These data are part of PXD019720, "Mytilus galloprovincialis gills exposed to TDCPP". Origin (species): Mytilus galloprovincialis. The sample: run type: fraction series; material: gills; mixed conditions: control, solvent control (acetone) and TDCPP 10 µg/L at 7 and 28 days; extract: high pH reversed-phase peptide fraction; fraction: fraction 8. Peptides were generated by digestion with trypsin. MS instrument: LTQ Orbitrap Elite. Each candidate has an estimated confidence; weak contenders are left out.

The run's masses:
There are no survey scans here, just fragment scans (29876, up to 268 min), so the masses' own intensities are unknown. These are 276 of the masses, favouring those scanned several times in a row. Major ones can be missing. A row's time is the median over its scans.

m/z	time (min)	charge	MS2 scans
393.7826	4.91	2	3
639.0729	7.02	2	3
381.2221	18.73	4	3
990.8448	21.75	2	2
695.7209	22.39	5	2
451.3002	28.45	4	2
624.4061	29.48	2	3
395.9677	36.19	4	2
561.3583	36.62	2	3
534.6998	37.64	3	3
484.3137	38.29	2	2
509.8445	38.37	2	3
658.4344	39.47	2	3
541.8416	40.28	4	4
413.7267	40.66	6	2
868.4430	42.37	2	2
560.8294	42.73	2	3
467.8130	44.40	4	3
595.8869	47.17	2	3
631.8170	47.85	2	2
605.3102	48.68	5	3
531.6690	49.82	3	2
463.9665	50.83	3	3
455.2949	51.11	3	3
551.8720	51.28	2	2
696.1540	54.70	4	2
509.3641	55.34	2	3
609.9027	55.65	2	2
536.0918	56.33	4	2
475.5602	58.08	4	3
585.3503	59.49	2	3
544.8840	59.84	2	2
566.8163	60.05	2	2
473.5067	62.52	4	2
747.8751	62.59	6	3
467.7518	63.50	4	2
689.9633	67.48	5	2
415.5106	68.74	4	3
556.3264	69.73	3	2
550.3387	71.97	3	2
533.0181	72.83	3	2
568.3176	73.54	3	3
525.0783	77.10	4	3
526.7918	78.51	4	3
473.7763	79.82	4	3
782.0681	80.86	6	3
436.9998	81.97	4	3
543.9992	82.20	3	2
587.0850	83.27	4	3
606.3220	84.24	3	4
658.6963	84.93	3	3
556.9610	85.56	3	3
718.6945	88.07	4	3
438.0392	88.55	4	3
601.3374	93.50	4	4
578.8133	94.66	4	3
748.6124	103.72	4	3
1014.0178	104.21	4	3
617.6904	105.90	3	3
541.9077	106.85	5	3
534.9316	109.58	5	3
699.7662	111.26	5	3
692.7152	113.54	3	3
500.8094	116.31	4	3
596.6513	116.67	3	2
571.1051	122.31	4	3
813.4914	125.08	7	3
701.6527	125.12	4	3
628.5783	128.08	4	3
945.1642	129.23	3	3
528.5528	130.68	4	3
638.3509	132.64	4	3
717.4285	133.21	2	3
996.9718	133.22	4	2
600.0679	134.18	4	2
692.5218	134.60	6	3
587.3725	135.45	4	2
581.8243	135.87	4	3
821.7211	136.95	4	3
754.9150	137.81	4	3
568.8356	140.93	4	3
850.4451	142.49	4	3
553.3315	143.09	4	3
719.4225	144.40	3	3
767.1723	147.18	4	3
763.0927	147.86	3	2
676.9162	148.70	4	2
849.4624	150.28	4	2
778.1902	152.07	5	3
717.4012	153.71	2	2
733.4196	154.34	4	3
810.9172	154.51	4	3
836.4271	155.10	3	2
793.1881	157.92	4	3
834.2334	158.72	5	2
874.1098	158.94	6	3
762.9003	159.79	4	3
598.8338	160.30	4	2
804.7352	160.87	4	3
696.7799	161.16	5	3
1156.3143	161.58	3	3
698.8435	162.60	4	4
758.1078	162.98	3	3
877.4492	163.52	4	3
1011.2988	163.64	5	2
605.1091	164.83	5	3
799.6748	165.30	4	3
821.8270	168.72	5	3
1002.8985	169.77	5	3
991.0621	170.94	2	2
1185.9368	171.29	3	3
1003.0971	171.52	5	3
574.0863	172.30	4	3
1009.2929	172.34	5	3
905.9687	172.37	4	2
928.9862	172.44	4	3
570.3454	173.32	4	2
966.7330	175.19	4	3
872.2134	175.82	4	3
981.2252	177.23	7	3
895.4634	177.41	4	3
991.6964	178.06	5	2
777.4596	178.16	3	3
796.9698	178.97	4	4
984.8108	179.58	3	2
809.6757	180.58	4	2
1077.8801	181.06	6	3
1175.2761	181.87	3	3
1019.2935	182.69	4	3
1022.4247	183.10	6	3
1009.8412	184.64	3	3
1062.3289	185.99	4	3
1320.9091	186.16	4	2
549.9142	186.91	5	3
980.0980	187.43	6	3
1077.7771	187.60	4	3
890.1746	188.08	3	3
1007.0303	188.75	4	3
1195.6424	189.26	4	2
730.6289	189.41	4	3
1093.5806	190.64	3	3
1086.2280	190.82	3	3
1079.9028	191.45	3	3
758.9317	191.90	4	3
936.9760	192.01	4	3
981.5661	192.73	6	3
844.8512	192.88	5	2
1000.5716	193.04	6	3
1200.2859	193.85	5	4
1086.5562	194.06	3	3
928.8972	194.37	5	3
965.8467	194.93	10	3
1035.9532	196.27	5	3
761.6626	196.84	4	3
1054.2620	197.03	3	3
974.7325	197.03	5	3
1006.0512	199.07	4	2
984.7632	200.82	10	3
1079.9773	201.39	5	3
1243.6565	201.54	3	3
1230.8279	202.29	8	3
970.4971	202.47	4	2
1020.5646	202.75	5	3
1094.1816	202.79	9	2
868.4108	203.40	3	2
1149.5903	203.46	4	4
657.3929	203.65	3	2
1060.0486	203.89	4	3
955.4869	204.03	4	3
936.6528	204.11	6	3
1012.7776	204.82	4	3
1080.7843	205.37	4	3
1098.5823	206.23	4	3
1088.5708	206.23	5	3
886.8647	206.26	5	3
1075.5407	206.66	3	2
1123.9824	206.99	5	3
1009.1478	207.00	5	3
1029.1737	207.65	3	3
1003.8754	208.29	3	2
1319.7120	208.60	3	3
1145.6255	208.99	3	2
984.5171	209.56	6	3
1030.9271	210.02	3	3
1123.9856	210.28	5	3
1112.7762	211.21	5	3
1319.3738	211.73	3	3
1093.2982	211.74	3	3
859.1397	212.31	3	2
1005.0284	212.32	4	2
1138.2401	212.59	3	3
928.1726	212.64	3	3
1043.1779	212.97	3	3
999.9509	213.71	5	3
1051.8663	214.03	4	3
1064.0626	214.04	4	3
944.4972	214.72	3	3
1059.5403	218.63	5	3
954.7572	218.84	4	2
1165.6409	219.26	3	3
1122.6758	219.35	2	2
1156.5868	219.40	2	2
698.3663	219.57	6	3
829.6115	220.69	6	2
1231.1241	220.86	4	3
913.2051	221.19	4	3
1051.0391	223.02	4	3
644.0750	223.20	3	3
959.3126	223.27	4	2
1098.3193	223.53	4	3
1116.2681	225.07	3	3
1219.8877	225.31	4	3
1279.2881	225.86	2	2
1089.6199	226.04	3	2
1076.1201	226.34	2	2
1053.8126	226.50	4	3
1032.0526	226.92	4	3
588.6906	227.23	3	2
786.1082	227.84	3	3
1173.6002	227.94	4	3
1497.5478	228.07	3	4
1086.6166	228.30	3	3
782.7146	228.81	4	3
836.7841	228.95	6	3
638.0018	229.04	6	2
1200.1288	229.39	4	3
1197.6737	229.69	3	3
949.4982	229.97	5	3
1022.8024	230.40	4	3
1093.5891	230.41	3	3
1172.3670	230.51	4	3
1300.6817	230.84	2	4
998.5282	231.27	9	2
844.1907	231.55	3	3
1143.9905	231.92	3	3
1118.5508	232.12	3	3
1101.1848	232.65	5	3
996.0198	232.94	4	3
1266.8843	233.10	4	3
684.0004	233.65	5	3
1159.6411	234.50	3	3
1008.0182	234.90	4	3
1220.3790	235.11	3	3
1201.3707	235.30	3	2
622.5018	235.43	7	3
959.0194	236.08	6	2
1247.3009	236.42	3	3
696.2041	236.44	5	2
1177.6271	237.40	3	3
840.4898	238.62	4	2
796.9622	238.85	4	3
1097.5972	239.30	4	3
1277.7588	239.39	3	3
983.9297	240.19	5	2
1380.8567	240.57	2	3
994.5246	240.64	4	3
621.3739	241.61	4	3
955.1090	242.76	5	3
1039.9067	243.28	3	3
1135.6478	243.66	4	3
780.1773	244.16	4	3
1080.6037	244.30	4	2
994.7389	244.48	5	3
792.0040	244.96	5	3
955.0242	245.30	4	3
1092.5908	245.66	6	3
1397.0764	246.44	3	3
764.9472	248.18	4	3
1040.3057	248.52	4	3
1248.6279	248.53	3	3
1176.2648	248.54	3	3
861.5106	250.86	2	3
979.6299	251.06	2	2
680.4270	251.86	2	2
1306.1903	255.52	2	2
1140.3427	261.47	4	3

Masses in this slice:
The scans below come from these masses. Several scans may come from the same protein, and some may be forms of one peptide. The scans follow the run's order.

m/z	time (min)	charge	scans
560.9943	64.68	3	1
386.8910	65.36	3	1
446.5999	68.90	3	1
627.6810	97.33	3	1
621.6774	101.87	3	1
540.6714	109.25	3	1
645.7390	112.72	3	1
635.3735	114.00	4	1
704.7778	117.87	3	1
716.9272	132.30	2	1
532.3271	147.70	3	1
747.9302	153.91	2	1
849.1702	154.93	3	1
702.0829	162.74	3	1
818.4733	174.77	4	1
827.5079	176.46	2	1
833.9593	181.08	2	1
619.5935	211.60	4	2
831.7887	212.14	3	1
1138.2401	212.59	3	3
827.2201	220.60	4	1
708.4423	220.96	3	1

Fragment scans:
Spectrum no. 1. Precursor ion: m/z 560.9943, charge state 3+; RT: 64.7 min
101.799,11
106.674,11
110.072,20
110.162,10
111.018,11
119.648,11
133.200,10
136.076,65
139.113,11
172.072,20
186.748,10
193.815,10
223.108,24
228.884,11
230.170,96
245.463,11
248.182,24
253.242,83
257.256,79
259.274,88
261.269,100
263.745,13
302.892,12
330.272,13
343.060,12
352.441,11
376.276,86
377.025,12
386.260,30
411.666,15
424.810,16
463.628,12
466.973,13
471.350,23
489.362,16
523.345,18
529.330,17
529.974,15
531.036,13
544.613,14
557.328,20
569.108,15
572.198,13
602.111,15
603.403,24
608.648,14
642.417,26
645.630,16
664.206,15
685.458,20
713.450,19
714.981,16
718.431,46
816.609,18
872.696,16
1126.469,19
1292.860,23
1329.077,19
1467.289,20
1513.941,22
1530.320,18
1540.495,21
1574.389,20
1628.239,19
Possible identities:
* LK(tmt)NGASYDNIK(tmt) 99%
Protein: a variant or close relative of Glyceraldehyde-3-phosphate dehydrogenase (MGAL_10B004219, A0A8B6DZ81)
Peaks accounted for: imm. Y (136.076); whole tag (230.170); y1 (376.276); b2 (471.350); y2 (489.362); y3 (603.403); b4 (642.417); a5 (685.458); b5 (713.450); y4 (718.431)

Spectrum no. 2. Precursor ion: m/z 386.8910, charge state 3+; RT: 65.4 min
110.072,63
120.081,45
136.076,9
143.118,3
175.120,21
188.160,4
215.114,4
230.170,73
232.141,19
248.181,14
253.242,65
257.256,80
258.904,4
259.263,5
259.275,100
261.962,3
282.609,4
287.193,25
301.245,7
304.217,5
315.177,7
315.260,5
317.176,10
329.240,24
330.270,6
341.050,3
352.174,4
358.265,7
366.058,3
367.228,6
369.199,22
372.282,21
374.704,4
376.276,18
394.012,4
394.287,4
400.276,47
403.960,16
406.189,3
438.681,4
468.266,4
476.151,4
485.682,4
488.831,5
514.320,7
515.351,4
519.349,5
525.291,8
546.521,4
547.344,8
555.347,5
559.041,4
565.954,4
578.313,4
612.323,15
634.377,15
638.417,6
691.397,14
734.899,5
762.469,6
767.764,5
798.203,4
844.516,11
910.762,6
Possible identities:
* (tmt)-GLFSGVHGR 99%
Protein: Structural maintenance of chromosomes protein (MGAL_10B028162, A0A8B6FDQ4)
Peaks accounted for: imm. H (110.072); imm. F (120.081); y1 (175.120); y2-NH3 (215.114); whole tag (230.170); y2 (232.141); b1 (287.193); y3-NH3 (352.174); y3 (369.199); a2 (372.282); b2 (400.276); y4 (468.266); a3 (519.349); y5 (525.291); b3 (547.344); y6 (612.323); b4 (634.377); b5 (691.397)

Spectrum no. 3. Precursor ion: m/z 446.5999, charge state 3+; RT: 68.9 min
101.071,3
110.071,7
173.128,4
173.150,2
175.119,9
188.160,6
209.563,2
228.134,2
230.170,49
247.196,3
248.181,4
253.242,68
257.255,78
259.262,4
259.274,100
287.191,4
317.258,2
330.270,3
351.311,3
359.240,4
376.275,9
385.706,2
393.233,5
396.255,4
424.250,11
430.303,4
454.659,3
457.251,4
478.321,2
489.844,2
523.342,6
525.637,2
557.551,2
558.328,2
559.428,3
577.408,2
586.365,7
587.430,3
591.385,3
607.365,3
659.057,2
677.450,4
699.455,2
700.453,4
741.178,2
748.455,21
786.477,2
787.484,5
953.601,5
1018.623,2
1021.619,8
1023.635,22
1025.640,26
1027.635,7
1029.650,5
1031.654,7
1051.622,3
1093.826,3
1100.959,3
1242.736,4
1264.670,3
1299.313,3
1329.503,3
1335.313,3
Possible identities:
* (tmt)-GHQSLNLALR 90%
Protein: Isocitrate dehydrogenase [NAD] subunit, mitochondrial (MGAL_10B075138, A0A8B6CIE6)
Peaks accounted for: imm. Q (101.071); imm. H (110.071); y1 (175.119); whole tag (230.170); b1 (287.191); y3 (359.240); a2 (396.255); b2 (424.250); y5 (586.365); y6 (699.455); y7 (786.477)

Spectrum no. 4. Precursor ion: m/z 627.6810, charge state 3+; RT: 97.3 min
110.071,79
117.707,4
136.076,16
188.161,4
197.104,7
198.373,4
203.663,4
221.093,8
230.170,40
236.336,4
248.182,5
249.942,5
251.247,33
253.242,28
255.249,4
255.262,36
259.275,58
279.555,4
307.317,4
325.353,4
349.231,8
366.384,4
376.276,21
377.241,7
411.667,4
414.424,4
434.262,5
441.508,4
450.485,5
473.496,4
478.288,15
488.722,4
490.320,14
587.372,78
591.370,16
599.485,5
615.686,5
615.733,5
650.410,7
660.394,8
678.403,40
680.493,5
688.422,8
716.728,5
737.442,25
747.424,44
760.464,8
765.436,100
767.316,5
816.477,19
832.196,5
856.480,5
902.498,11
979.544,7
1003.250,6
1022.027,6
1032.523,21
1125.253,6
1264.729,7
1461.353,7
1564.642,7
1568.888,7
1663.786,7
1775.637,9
Possible identities:
* (tmt)-FTLSSHYGATPNK(tmt) 99%
Protein: Uncharacterized protein (MGAL_10B068679, A0A8B6CG35)
Peaks accounted for: imm. H (110.071); imm. Y (136.076); internal-YG (221.093); whole tag (230.170); y1 (376.276); b1 (377.241); b2 (478.288); y2 (490.320); y3 (587.372); b3 (591.370); a4 (650.410); b4-H2O (660.394); b4 (678.403); y4 (688.422); a5 (737.442); b5-H2O (747.424); b5 (765.436); y6 (816.477); b6 (902.498); y7 (979.544)

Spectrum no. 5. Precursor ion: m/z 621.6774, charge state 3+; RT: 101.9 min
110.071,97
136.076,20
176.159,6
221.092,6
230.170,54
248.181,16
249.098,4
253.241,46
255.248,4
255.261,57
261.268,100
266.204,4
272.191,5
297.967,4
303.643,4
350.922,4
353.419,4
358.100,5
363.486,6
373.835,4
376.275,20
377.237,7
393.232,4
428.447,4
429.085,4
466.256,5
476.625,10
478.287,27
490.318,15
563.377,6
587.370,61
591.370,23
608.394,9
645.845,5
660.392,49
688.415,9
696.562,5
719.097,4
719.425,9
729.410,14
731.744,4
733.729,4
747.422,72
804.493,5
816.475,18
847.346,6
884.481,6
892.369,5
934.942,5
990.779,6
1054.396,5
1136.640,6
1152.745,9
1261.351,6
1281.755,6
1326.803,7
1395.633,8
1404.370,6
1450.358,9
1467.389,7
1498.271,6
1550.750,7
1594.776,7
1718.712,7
Relative to scan 4, the neutral mass is about 18.01 Da lighter. Shared peaks include scan 4's b1, b2, b3, y1, y2, y3, y4 and y6. Moved by the same mass: scan 4's b4 to 660.392, b5 to 747.422, b6 to 884.481.
Possible identities:
* (tmt)-FTLS(-h2o)SHYGATPNK(tmt) 80%
* (tmt)-FTLSS(-h2o)HYGATPNK(tmt) 10%
Protein: Uncharacterized protein (MGAL_10B068679, A0A8B6CG35)
Fragments explained for the leading candidate: imm. H (110.071); imm. Y (136.076); internal-YG (221.092); whole tag (230.170); y1 (376.275); b1 (377.237); b2 (478.287); y2 (490.318); a3 (563.377); y3 (587.370); b3 (591.370); b4 (660.392); y4 (688.415); a5 (719.425); b5-H2O (729.410); b5 (747.422); y6 (816.475); b6 (884.481)

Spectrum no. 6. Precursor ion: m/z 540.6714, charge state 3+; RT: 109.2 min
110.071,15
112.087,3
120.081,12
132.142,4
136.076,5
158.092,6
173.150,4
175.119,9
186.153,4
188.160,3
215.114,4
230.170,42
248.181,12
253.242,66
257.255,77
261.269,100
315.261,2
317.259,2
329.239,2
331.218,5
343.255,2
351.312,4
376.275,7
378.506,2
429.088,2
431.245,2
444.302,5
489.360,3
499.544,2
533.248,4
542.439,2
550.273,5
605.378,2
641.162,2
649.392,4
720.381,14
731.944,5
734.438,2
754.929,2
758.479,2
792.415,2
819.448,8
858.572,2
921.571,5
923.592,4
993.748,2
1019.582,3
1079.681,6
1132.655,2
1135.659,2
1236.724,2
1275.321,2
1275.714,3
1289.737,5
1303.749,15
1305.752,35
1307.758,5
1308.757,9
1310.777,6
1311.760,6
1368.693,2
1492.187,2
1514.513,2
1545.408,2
Possible identities:
* (tmt)-TLK(tmt)VGINGFGR 90%
Protein: Glyceraldehyde-3-phosphate dehydrogenase (MGAL_10B004219, A0A8B6DZ81)
Peaks accounted for: imm. R-NH3 (112.087); imm. F (120.081); y1-NH3 (158.092); y1 (175.119); y2-NH3 (215.114); whole tag (230.170); b1 (331.218); b2 (444.302); y5-NH3 (533.248); y5 (550.273); y7 (720.381); y8 (819.448)

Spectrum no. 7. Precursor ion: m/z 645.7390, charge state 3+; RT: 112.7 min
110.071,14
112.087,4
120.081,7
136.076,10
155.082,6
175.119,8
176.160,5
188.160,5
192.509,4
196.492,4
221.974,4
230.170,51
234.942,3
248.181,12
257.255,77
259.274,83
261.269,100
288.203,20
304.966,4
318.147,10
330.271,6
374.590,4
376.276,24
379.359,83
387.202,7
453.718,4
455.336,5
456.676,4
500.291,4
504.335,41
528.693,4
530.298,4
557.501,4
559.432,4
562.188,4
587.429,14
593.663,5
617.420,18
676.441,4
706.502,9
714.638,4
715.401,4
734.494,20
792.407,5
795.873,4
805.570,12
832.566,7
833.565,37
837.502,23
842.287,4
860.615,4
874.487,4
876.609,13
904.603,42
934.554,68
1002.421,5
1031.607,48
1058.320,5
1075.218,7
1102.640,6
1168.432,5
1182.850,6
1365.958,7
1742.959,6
Possible identities:
* (tmt)-K(tmt)FVAPPGYIQK(tmt) 99%
Protein: Vacuolar protein sorting-associated protein 13A/C (MGAL_10B070249, A0A8B6GML2)
Peaks accounted for: imm. F (120.081); imm. Y (136.076); whole tag (230.170); internal-PGY (318.147); y1 (376.276); y2 (504.335); a1 (559.432); b1 (587.429); y3 (617.420); a2 (706.502); b2 (734.494); a3 (805.570); b3 (833.565); y5 (837.502); a4 (876.609); b4 (904.603); y6 (934.554); y7 (1031.607); y8 (1102.640)

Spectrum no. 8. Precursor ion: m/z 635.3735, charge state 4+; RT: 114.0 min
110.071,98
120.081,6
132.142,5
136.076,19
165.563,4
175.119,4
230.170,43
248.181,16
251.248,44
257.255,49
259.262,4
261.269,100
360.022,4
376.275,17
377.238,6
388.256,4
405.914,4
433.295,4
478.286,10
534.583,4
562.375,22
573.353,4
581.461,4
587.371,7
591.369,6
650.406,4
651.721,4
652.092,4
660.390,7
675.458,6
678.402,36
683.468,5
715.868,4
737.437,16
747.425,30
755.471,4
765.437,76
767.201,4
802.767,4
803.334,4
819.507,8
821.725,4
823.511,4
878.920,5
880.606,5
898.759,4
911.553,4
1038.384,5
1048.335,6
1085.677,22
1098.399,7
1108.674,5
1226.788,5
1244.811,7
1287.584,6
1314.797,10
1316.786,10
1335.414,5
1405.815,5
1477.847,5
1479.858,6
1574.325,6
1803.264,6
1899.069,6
Possible identities:
* (tmt)-FTLSSHYGATPNK(tmt)LSVK(tmt) at M+1 98%
Protein: Uncharacterized protein (MGAL_10B068679, A0A8B6CG35)
Peaks accounted for: imm. H (110.071); imm. F (120.081); imm. Y (136.076); whole tag (230.170); y1 (376.275); b1 (377.238); b2 (478.286); y3 (562.375); b3 (591.369); a4 (650.406); b4-H2O (660.390); y4 (675.458); b4 (678.402); a5 (737.437); b5-H2O (747.425); b5 (765.437); y7-NH3 (1226.788)

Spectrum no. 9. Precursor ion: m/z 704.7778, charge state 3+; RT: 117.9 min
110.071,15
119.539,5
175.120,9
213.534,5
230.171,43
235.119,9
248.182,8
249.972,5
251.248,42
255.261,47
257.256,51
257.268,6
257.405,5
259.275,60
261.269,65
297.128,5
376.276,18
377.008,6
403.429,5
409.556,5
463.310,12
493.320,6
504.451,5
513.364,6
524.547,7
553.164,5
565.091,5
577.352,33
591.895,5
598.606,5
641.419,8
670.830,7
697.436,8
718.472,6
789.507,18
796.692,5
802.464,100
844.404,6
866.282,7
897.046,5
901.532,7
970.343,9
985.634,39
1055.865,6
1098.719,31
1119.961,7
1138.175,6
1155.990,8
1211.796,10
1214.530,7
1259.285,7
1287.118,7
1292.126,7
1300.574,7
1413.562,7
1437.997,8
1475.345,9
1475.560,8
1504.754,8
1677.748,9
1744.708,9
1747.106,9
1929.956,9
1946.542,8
Possible identities:
* (tmt)-MK(tmt)APVIIVPQNSK(tmt) 99%
Protein: Vacuolar protein sorting-associated protein 13A/C (MGAL_10B070249, A0A8B6GML2)
Peaks accounted for: whole tag (230.171); y1 (376.276); y2 (463.310); b5++ (493.320); y3 (577.352); b2 (718.472); b3 (789.507); y5 (802.464); y6 (901.532); b5 (985.634); b6 (1098.719); b7 (1211.796)

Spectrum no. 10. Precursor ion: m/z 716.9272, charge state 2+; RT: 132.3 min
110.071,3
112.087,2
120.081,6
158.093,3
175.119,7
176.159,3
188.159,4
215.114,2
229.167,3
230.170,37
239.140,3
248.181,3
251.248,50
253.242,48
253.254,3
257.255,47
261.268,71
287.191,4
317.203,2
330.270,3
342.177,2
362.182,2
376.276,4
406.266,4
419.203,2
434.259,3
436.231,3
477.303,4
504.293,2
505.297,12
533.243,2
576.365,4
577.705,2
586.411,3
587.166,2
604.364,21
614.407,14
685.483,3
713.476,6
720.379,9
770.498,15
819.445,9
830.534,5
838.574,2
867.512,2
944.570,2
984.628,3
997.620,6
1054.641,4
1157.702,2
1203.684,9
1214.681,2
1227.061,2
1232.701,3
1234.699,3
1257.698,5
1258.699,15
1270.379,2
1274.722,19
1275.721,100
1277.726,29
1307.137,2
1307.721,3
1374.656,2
Compared with scan 6, this peptide measures about 187.15 Da lighter. Shared peaks include scan 6's y1, y7 and y8.
Possible identities:
* (ac)-TLK(tmt)VGINGFGR 90%
Protein: Glyceraldehyde-3-phosphate dehydrogenase (MGAL_10B004219, A0A8B6DZ81)
Peaks accounted for: imm. R-NH3 (112.087); imm. F (120.081); y1-NH3 (158.093); y1 (175.119); y2-NH3 (215.114); whole tag (230.170); b2-H2O (239.140); y3-NH3 (362.182); y4-NH3 (419.203); y4 (436.231); y5-NH3 (533.243); a3 (586.411); b3 (614.407); a4 (685.483); b4 (713.476); y7 (720.379); b5 (770.498); y8 (819.445); b7 (997.620); b8 (1054.641)
Probably co-isolated: (tmt)-GFAVIINNK(tmt), charge 2, m/z 717.45; its peaks: y1 (376.276); b2 (434.259); b3 (505.297); b4 (604.364); b6 (830.534); b7 (944.570)

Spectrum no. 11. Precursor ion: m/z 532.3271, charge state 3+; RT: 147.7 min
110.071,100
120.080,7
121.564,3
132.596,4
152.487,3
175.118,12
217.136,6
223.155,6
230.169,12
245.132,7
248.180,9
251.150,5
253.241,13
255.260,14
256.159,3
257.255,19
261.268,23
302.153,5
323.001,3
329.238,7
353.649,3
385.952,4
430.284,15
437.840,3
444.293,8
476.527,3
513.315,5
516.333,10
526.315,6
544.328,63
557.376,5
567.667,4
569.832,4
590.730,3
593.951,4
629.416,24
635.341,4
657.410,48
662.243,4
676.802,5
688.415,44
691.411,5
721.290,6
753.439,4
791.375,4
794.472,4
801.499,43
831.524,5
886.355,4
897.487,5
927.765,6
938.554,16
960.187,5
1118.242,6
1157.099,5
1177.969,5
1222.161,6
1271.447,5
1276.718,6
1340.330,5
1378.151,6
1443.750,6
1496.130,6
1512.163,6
Possible identities:
* (tmt)-VTNIHLMLGLVR 99%
Protein: General vesicular transport factor p115 (MGAL_10B080518, A0A8B6BYG9)
Peaks accounted for: imm. H (110.071); y1 (175.118); internal-LM-CO (217.136); internal-IH-CO (223.155); whole tag (230.169); internal-LM (245.132); internal-IH (251.150); internal-MLG (302.153); b1 (329.238); b2 (430.284); y4 (444.293); a3 (516.333); b3 (544.328); y5 (557.376); a4 (629.416); b4 (657.410); y6 (688.415); b5 (794.472); y7 (801.499); y8 (938.554)

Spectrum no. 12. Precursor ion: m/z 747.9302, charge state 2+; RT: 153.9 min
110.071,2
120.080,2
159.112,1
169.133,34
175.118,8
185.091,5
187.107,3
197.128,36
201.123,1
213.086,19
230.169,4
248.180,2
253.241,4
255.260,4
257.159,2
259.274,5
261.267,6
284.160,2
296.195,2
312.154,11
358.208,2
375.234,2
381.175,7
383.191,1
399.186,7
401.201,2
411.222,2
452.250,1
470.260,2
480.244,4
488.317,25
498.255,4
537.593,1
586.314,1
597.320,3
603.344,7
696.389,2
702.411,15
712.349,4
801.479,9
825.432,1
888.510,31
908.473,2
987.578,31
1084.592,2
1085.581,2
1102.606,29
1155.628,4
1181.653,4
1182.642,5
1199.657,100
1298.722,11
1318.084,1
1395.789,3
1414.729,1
Possible identities:
* VPVPDVSVVDLTVR 99%
Protein: Glyceraldehyde-3-phosphate dehydrogenase (MGAL_10B004219, A0A8B6DZ81)
Peaks accounted for: internal-VS-CO (159.112); a2 (169.133); y1 (175.118); internal-PD-CO (185.091); internal-VS (187.107); b2 (197.128); internal-TV (201.123); internal-PD (213.086); y2-NH3 (257.159); b3 (296.195); internal-VPD (312.154); y3-NH3 (358.208); y3 (375.234); internal-PDVS (399.186); internal-DVSV (401.201); internal-VPDV (411.222); y4 (488.317); internal-PDVSV (498.255); y5-NH3 (586.314); internal-PDVSVV (597.320); y5 (603.344); y6 (702.411); y7 (801.479); y8 (888.510); y9 (987.578); y10-H2O (1084.592); y10-NH3 (1085.581); y10 (1102.606); y11-H2O (1181.653); y11 (1199.657); y12 (1298.722); y13 (1395.789)

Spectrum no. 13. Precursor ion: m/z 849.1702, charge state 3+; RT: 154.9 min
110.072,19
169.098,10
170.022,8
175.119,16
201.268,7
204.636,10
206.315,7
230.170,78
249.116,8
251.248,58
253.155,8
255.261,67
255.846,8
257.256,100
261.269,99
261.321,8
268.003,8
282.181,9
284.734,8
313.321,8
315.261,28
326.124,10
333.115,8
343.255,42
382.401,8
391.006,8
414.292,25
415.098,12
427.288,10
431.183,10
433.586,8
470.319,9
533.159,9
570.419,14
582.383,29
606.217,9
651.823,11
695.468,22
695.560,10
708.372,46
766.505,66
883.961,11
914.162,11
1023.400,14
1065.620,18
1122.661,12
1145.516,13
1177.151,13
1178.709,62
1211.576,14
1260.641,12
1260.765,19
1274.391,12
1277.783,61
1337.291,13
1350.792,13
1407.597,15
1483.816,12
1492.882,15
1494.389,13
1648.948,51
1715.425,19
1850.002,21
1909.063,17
Possible identities:
* (tmt)-IAPALAMGNTVVLK(tmt)PATYTR 99%
Protein: Aldehyde dehydrogenase (NAD+) (MGAL_10B059249, A0A8B6EPI5)
Peaks accounted for: y1 (175.119); whole tag (230.170); internal-PAL (282.181); a1 (315.261); b1 (343.255); b2 (414.292); internal-VLK(tmt) (570.419); b4 (582.383); b5 (695.468); y6 (708.372); b6 (766.505); y7 (1065.620); y8 (1178.709); y9-NH3 (1260.765); y9 (1277.783); y13 (1648.948)

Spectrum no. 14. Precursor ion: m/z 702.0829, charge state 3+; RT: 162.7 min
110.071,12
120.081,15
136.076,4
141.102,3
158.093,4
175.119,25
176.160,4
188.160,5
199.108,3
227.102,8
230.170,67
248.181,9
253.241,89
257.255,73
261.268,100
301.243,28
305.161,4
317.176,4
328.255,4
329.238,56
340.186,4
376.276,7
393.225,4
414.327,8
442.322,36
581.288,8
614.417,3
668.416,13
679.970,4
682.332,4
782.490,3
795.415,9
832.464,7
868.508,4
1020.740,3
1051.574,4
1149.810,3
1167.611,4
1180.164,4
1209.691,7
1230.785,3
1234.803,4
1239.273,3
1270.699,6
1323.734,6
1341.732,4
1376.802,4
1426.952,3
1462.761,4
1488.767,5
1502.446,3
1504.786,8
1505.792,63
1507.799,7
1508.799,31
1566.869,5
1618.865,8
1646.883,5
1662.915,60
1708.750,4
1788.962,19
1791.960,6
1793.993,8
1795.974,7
Possible identities:
* (tmt)-VIPELNGK(tmt)LTGMAFR 99%
Protein: Glyceraldehyde-3-phosphate dehydrogenase (MGAL_10B004219, A0A8B6DZ81)
Peaks accounted for: imm. F (120.081); y1-NH3 (158.093); y1 (175.119); whole tag (230.170); a1 (301.243); y2-NH3 (305.161); b1 (329.238); internal-IPE (340.186); y3 (393.225); a2 (414.327); b2 (442.322); y5 (581.288); b4 (668.416); y6 (682.332); y7 (795.415); internal-PELNGK(tmt) (868.508); y9 (1209.691); y10 (1323.734); y13 (1662.915)

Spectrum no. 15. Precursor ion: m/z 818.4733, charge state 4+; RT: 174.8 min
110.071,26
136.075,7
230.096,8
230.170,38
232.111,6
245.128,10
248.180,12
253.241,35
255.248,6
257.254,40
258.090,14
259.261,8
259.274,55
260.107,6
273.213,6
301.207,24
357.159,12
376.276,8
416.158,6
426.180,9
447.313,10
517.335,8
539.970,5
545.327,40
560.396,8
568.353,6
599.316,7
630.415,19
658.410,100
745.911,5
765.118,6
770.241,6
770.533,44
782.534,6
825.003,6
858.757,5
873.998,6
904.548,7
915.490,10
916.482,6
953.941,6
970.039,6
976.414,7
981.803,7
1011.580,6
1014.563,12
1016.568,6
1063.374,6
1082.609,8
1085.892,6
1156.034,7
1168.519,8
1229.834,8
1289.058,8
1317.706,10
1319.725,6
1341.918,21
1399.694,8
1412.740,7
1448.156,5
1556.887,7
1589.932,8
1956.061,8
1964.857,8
Possible identities:
* (tmt)-APFIPC(cam)VC(cam)VQYDHIITK(tmt)PILAK(tmt) 90%
Protein: glutamate--tRNA ligase (MGAL_10B036714, A0A8B6CIW3)
Peaks accounted for: imm. H (110.071); imm. Y (136.075); whole tag (230.170); a1 (273.213); b1 (301.207); internal-PC(cam)V (357.159); y1 (376.276); internal-YDH (416.158); y2 (447.313); a3 (517.335); b3 (545.327); y3 (560.396); a4 (630.415); b4 (658.410); y5 (770.533); b6 (915.490); b7 (1014.563); y8 (1341.918)

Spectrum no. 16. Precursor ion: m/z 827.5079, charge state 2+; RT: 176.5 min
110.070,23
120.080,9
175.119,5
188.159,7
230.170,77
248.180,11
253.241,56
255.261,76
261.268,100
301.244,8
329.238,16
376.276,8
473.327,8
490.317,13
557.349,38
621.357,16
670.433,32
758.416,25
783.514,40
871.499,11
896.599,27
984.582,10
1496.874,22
Possible identities:
* (tmt)-VIDLLLHMNK(tmt) 99%
Protein: Glyceraldehyde-3-phosphate dehydrogenase (MGAL_10B004219, A0A8B6DZ81)
Peaks accounted for: imm. H (110.070); whole tag (230.170); a1 (301.244); b1 (329.238); y1 (376.276); y2 (490.317); b3 (557.349); y3 (621.357); b4 (670.433); y4 (758.416); b5 (783.514); y5 (871.499); b6 (896.599); y6 (984.582)

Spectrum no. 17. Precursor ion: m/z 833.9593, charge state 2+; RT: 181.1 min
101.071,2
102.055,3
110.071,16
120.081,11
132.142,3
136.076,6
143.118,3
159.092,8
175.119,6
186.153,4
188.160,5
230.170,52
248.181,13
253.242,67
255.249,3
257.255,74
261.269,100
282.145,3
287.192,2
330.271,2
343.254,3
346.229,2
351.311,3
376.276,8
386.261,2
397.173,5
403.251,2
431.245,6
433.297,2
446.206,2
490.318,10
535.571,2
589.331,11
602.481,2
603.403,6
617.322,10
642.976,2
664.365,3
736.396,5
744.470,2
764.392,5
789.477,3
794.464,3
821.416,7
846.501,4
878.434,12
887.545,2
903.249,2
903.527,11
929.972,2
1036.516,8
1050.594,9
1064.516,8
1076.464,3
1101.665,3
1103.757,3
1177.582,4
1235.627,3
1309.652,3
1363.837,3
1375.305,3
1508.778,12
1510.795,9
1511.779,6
Possible identities:
* (tmt)-GSGWFGGWLGGK(tmt) 99%
Protein: Vacuolar protein sorting-associated protein 13A/C (MGAL_10B070249, A0A8B6GML2)
Peaks accounted for: imm. F (120.081); imm. W (159.092); whole tag (230.170); b1 (287.192); a2 (346.229); y1 (376.276); a3 (403.251); b3 (431.245); y2 (433.297); y3 (490.318); a4 (589.331); y4 (603.403); b4 (617.322); a5 (736.396); b5 (764.392); y5 (789.477); b6 (821.416); y6 (846.501); b7 (878.434); y7 (903.527); a8 (1036.516); y8 (1050.594); b8 (1064.516)

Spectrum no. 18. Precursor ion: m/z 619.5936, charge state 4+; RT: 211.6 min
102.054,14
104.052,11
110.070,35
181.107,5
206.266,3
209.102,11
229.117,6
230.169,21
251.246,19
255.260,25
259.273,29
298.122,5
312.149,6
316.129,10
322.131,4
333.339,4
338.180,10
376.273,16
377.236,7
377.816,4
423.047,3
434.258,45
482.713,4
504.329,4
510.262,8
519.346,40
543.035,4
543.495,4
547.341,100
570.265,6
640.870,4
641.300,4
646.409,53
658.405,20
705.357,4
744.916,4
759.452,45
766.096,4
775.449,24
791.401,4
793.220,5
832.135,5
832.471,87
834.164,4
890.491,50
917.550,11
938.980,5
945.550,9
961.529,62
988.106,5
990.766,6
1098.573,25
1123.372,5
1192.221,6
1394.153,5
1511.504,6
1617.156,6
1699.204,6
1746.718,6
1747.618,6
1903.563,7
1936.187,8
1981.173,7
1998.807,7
Possible identities:
* (tmt)-FGIVEGLMTTVHAMTAT(-h2o)QK(tmt) 85%
* something unlisted 15%
Protein: Glyceraldehyde-3-phosphate dehydrogenase (MGAL_10B004219, A0A8B6DZ81)
Peaks accounted for: imm. E (102.054); imm. M (104.052); imm. H (110.070); internal-HA-CO (181.107); internal-HA (209.102); internal-VE (229.117); whole tag (230.169); internal-TVH (338.180); y1 (376.273); b1 (377.236); b2 (434.258); y2 (504.329); a3 (519.346); b3 (547.341); b4 (646.409); y4 (658.405); y5 (759.452); b5 (775.449); b6 (832.471); y6 (890.491); b7 (945.550); y7 (961.529)

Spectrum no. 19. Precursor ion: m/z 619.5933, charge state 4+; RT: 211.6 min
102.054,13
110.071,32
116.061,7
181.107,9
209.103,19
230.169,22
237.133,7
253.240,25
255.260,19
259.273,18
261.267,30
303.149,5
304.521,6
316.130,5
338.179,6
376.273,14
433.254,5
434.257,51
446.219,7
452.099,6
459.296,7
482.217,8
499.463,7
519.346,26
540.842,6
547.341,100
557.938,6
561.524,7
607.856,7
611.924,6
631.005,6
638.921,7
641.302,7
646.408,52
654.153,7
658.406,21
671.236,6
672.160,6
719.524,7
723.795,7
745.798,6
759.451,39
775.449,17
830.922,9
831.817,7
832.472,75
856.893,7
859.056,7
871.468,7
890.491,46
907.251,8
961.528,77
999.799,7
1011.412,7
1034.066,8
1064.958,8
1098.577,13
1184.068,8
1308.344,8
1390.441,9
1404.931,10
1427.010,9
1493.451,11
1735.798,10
Same precursor as scan 18 and at about the same time. Recurring here: scan 18's b4, b5, b6, y1, y4, y5, y6 and y7.
Possible identities:
* (tmt)-FGIVEGLMTTVHAMTAT(-h2o)QK(tmt) 80%
* (tmt)-FGIVEGLMTTVHAMT(-h2o)ATQK(tmt) 5%
* something unlisted 15%
Protein: Glyceraldehyde-3-phosphate dehydrogenase (MGAL_10B004219, A0A8B6DZ81)
Fragments explained for the leading candidate: imm. E (102.054); imm. H (110.071); internal-HA-CO (181.107); internal-HA (209.103); whole tag (230.169); internal-VH (237.133); internal-TVH (338.179); y1 (376.273); b2 (434.257); a3 (519.346); b3 (547.341); b4 (646.408); y4 (658.406); y5 (759.451); b5 (775.449); b6 (832.472); y6 (890.491); y7 (961.528); y8 (1098.577)

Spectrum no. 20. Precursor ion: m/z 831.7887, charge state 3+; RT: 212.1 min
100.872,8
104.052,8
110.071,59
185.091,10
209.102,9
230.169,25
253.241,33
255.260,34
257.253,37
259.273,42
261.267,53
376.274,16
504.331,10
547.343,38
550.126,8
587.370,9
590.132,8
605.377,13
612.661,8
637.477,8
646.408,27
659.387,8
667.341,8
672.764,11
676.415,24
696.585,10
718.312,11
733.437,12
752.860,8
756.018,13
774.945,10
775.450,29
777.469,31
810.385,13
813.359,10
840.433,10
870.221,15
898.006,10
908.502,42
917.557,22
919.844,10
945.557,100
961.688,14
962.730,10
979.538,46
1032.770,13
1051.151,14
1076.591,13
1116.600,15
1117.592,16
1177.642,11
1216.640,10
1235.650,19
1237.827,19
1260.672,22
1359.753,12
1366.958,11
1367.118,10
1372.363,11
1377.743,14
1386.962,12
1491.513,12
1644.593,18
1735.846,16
Relative to scan 18, this peptide measures about 18.00 Da heavier. Recurring here: that scan's b3, b4, b5, b7, y1 and y2. Shifted by that mass: scan 18's y4 to 676.415, y5 to 777.469, y6 to 908.502, y7 to 979.538.
Possible identities:
* (tmt)-FGIVEGLMTTVHAMTATQK(tmt) 99%
Protein: Glyceraldehyde-3-phosphate dehydrogenase (MGAL_10B004219, A0A8B6DZ81)
Peaks accounted for: imm. M (104.052); imm. H (110.071); internal-HA (209.102); whole tag (230.169); y1 (376.274); y2 (504.331); b3 (547.343); y3-H2O (587.370); y3 (605.377); b4 (646.408); y4-NH3 (659.387); y4 (676.415); b5 (775.450); y5 (777.469); y6 (908.502); a7 (917.557); b7 (945.557); y7 (979.538); b8 (1076.591); y8 (1116.600); b9 (1177.642); b10-H2O (1260.672); b11-H2O (1359.753)

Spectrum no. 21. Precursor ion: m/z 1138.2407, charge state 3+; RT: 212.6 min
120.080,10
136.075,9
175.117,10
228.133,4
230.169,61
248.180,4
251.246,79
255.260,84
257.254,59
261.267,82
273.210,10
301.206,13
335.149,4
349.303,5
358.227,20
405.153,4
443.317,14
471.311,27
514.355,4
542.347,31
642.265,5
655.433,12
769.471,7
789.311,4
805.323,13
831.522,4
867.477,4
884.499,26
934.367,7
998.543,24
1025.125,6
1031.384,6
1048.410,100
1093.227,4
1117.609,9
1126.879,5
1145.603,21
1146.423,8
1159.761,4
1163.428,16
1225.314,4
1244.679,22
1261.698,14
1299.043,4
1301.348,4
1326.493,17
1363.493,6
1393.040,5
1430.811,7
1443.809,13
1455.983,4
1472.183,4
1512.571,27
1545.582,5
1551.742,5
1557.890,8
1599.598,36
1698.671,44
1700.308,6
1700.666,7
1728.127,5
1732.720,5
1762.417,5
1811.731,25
Possible identities:
* (tmt)-AGIALNDNFVK(tmt)LVSWYDNEYGYSC(cam)R 99%
Protein: Glyceraldehyde-3-phosphate dehydrogenase (MGAL_10B004219, A0A8B6DZ81)
Peaks accounted for: imm. F (120.080); imm. Y (136.075); y1 (175.117); internal-LN (228.133); whole tag (230.169); a1 (273.210); b1 (301.206); y2 (335.149); b2 (358.227); y3-NH3 (405.153); a3 (443.317); b3 (471.311); a4 (514.355); b4 (542.347); y5 (642.265); b5 (655.433); b6 (769.471); y6 (805.323); b7-NH3 (867.477); b7 (884.499); y7 (934.367); b8 (998.543); y8-NH3 (1031.384); y8 (1048.410); a9 (1117.609); b9 (1145.603); y9-NH3 (1146.423); y9 (1163.428); b10 (1244.679); y10 (1326.493); y11 (1512.571); y12 (1599.598); y13 (1698.671); y14 (1811.731)

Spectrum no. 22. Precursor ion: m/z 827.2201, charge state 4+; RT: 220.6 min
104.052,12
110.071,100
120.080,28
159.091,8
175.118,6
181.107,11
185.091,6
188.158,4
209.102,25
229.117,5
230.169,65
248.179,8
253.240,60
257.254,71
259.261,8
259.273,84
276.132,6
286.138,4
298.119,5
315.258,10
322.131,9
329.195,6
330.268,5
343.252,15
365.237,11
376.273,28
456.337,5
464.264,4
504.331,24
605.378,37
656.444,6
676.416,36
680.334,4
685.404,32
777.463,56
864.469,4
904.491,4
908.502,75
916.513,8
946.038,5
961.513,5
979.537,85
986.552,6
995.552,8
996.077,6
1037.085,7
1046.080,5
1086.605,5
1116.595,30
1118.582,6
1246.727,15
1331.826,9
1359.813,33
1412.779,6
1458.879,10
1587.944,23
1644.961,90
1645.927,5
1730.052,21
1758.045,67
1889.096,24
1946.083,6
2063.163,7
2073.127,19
Compared with scan 20, this peptide measures about 812.51 Da heavier. The peaks in common include scan 20's y1, y2, y3, y4, y5, y6, y7 and y8. Shifted by that mass: that scan's b5 to 1587.944 (b10 here), b7 to 1758.045 (b12 here), b8 to 1889.096 (b13 here).
Possible identities:
* (tmt)-IINDK(tmt)FGIVEGLMTTVHAMTATQK(tmt) 99%
Protein: Glyceraldehyde-3-phosphate dehydrogenase (MGAL_10B004219, A0A8B6DZ81)
Peaks accounted for: imm. M (104.052); imm. H (110.071); imm. F (120.080); internal-HA-CO (181.107); internal-HA (209.102); internal-VE (229.117); whole tag (230.169); internal-VEG (286.138); a1 (315.258); b1 (343.252); y1 (376.273); b2 (456.337); y2 (504.331); y3 (605.378); y4 (676.416); b4 (685.404); y5 (777.463); y6 (908.502); y7 (979.537); b15-H2O++ (1037.085); y8 (1116.595); b10 (1587.944); b11 (1644.961); a12 (1730.052); b12 (1758.045); b13 (1889.096)

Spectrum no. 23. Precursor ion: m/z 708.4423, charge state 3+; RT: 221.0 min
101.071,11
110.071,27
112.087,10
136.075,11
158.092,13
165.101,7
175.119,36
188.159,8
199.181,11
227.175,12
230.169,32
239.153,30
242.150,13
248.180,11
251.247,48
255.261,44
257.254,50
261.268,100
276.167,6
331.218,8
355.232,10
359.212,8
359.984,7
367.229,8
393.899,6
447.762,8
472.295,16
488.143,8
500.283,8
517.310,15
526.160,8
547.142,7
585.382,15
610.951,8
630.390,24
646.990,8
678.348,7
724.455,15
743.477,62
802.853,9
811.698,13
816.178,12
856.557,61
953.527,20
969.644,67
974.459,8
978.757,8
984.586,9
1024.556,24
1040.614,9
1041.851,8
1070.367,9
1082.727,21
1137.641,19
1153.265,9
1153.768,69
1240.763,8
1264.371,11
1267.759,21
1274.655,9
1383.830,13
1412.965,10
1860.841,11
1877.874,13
Possible identities:
* (tmt)-EIIRNDALLLLIQLTR 99%
Protein: General vesicular transport factor p115 (MGAL_10B080518, A0A8B6BYG9)
Peaks accounted for: imm. Q (101.071); imm. R-NH3 (112.087); y1-NH3 (158.092); y1 (175.119); internal-II-CO (199.181); internal-II (227.175); whole tag (230.169); internal-IQ (242.150); y2 (276.167); a1 (331.218); internal-LIQ (355.232); b1 (359.212); b2 (472.295); y4-NH3 (500.283); y4 (517.310); b3 (585.382); y5 (630.390); b4-NH3 (724.455); y6 (743.477); y7 (856.557); b6-NH3 (953.527); y8 (969.644); b7-NH3 (1024.556); y9 (1082.727); b8-NH3 (1137.641); y10 (1153.768); b9 (1267.759)

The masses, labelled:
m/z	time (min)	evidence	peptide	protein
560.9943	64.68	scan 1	LK(tmt)NGASYDNIK(tmt)	a variant or close relative of Glyceraldehyde-3-phosphate dehydrogenase (A0A8B6DZ81)
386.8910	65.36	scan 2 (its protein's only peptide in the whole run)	(tmt)-GLFSGVHGR	Structural maintenance of chromosomes protein (A0A8B6FDQ4) (rests on one peptide)
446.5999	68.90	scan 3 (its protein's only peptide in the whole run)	(tmt)-GHQSLNLALR	Isocitrate dehydrogenase [NAD] subunit, mitochondrial (A0A8B6CIE6) (rests on one peptide)
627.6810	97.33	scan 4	(tmt)-FTLSSHYGATPNK(tmt)	Uncharacterized protein (A0A8B6CG35)
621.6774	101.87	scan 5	(tmt)-FTLS(-h2o)SHYGATPNK(tmt) (site uncertain)	Uncharacterized protein (A0A8B6CG35)
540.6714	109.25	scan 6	(tmt)-TLK(tmt)VGINGFGR	Glyceraldehyde-3-phosphate dehydrogenase (A0A8B6DZ81)
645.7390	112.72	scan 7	(tmt)-K(tmt)FVAPPGYIQK(tmt)	Vacuolar protein sorting-associated protein 13A/C (A0A8B6GML2)
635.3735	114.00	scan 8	(tmt)-FTLSSHYGATPNK(tmt)LSVK(tmt) at M+1	Uncharacterized protein (A0A8B6CG35)
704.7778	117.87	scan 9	(tmt)-MK(tmt)APVIIVPQNSK(tmt)	Vacuolar protein sorting-associated protein 13A/C (A0A8B6GML2)
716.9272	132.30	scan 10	(ac)-TLK(tmt)VGINGFGR	Glyceraldehyde-3-phosphate dehydrogenase (A0A8B6DZ81)
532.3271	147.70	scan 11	(tmt)-VTNIHLMLGLVR	General vesicular transport factor p115 (A0A8B6BYG9)
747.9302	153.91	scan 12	VPVPDVSVVDLTVR	Glyceraldehyde-3-phosphate dehydrogenase (A0A8B6DZ81)
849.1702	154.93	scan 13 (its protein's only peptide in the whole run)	(tmt)-IAPALAMGNTVVLK(tmt)PATYTR	Aldehyde dehydrogenase (NAD+) (A0A8B6EPI5) (rests on one peptide)
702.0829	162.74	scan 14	(tmt)-VIPELNGK(tmt)LTGMAFR	Glyceraldehyde-3-phosphate dehydrogenase (A0A8B6DZ81)
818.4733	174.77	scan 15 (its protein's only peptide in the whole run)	(tmt)-APFIPC(cam)VC(cam)VQYDHIITK(tmt)PILAK(tmt)	glutamate--tRNA ligase (A0A8B6CIW3) (rests on one peptide)
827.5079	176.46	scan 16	(tmt)-VIDLLLHMNK(tmt)	Glyceraldehyde-3-phosphate dehydrogenase (A0A8B6DZ81)
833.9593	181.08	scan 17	(tmt)-GSGWFGGWLGGK(tmt)	Vacuolar protein sorting-associated protein 13A/C (A0A8B6GML2)
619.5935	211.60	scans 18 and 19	(tmt)-FGIVEGLMTTVHAMTAT(-h2o)QK(tmt)	Glyceraldehyde-3-phosphate dehydrogenase (A0A8B6DZ81)
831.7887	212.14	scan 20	(tmt)-FGIVEGLMTTVHAMTATQK(tmt)	Glyceraldehyde-3-phosphate dehydrogenase (A0A8B6DZ81)
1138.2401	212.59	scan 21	(tmt)-AGIALNDNFVK(tmt)LVSWYDNEYGYSC(cam)R	Glyceraldehyde-3-phosphate dehydrogenase (A0A8B6DZ81)
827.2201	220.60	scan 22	(tmt)-IINDK(tmt)FGIVEGLMTTVHAMTATQK(tmt)	Glyceraldehyde-3-phosphate dehydrogenase (A0A8B6DZ81)
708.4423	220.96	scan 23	(tmt)-EIIRNDALLLLIQLTR	General vesicular transport factor p115 (A0A8B6BYG9)

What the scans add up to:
- Scans 1, 6, 10, 12, 14, 16, 18, 19, 20, 21 and 22: 8 peptides of Glyceraldehyde-3-phosphate dehydrogenase (MGAL_10B004219, A0A8B6DZ81) or of its close relatives.
- Scans 4, 5 and 8: 2 peptides of Uncharacterized protein (MGAL_10B068679, A0A8B6CG35). These scans cover residues 110-126 of its 209 residues.
- Scans 7, 9 and 17: 3 peptides of Vacuolar protein sorting-associated protein 13A/C (MGAL_10B070249, A0A8B6GML2). These scans cover residues 421-432, 922-932 and 1218-1230 of its 2456 residues.
- Scans 11 and 23: 2 peptides of General vesicular transport factor p115 (MGAL_10B080518, A0A8B6BYG9). These scans cover residues 180-195 and 281-292 of its 947 residues.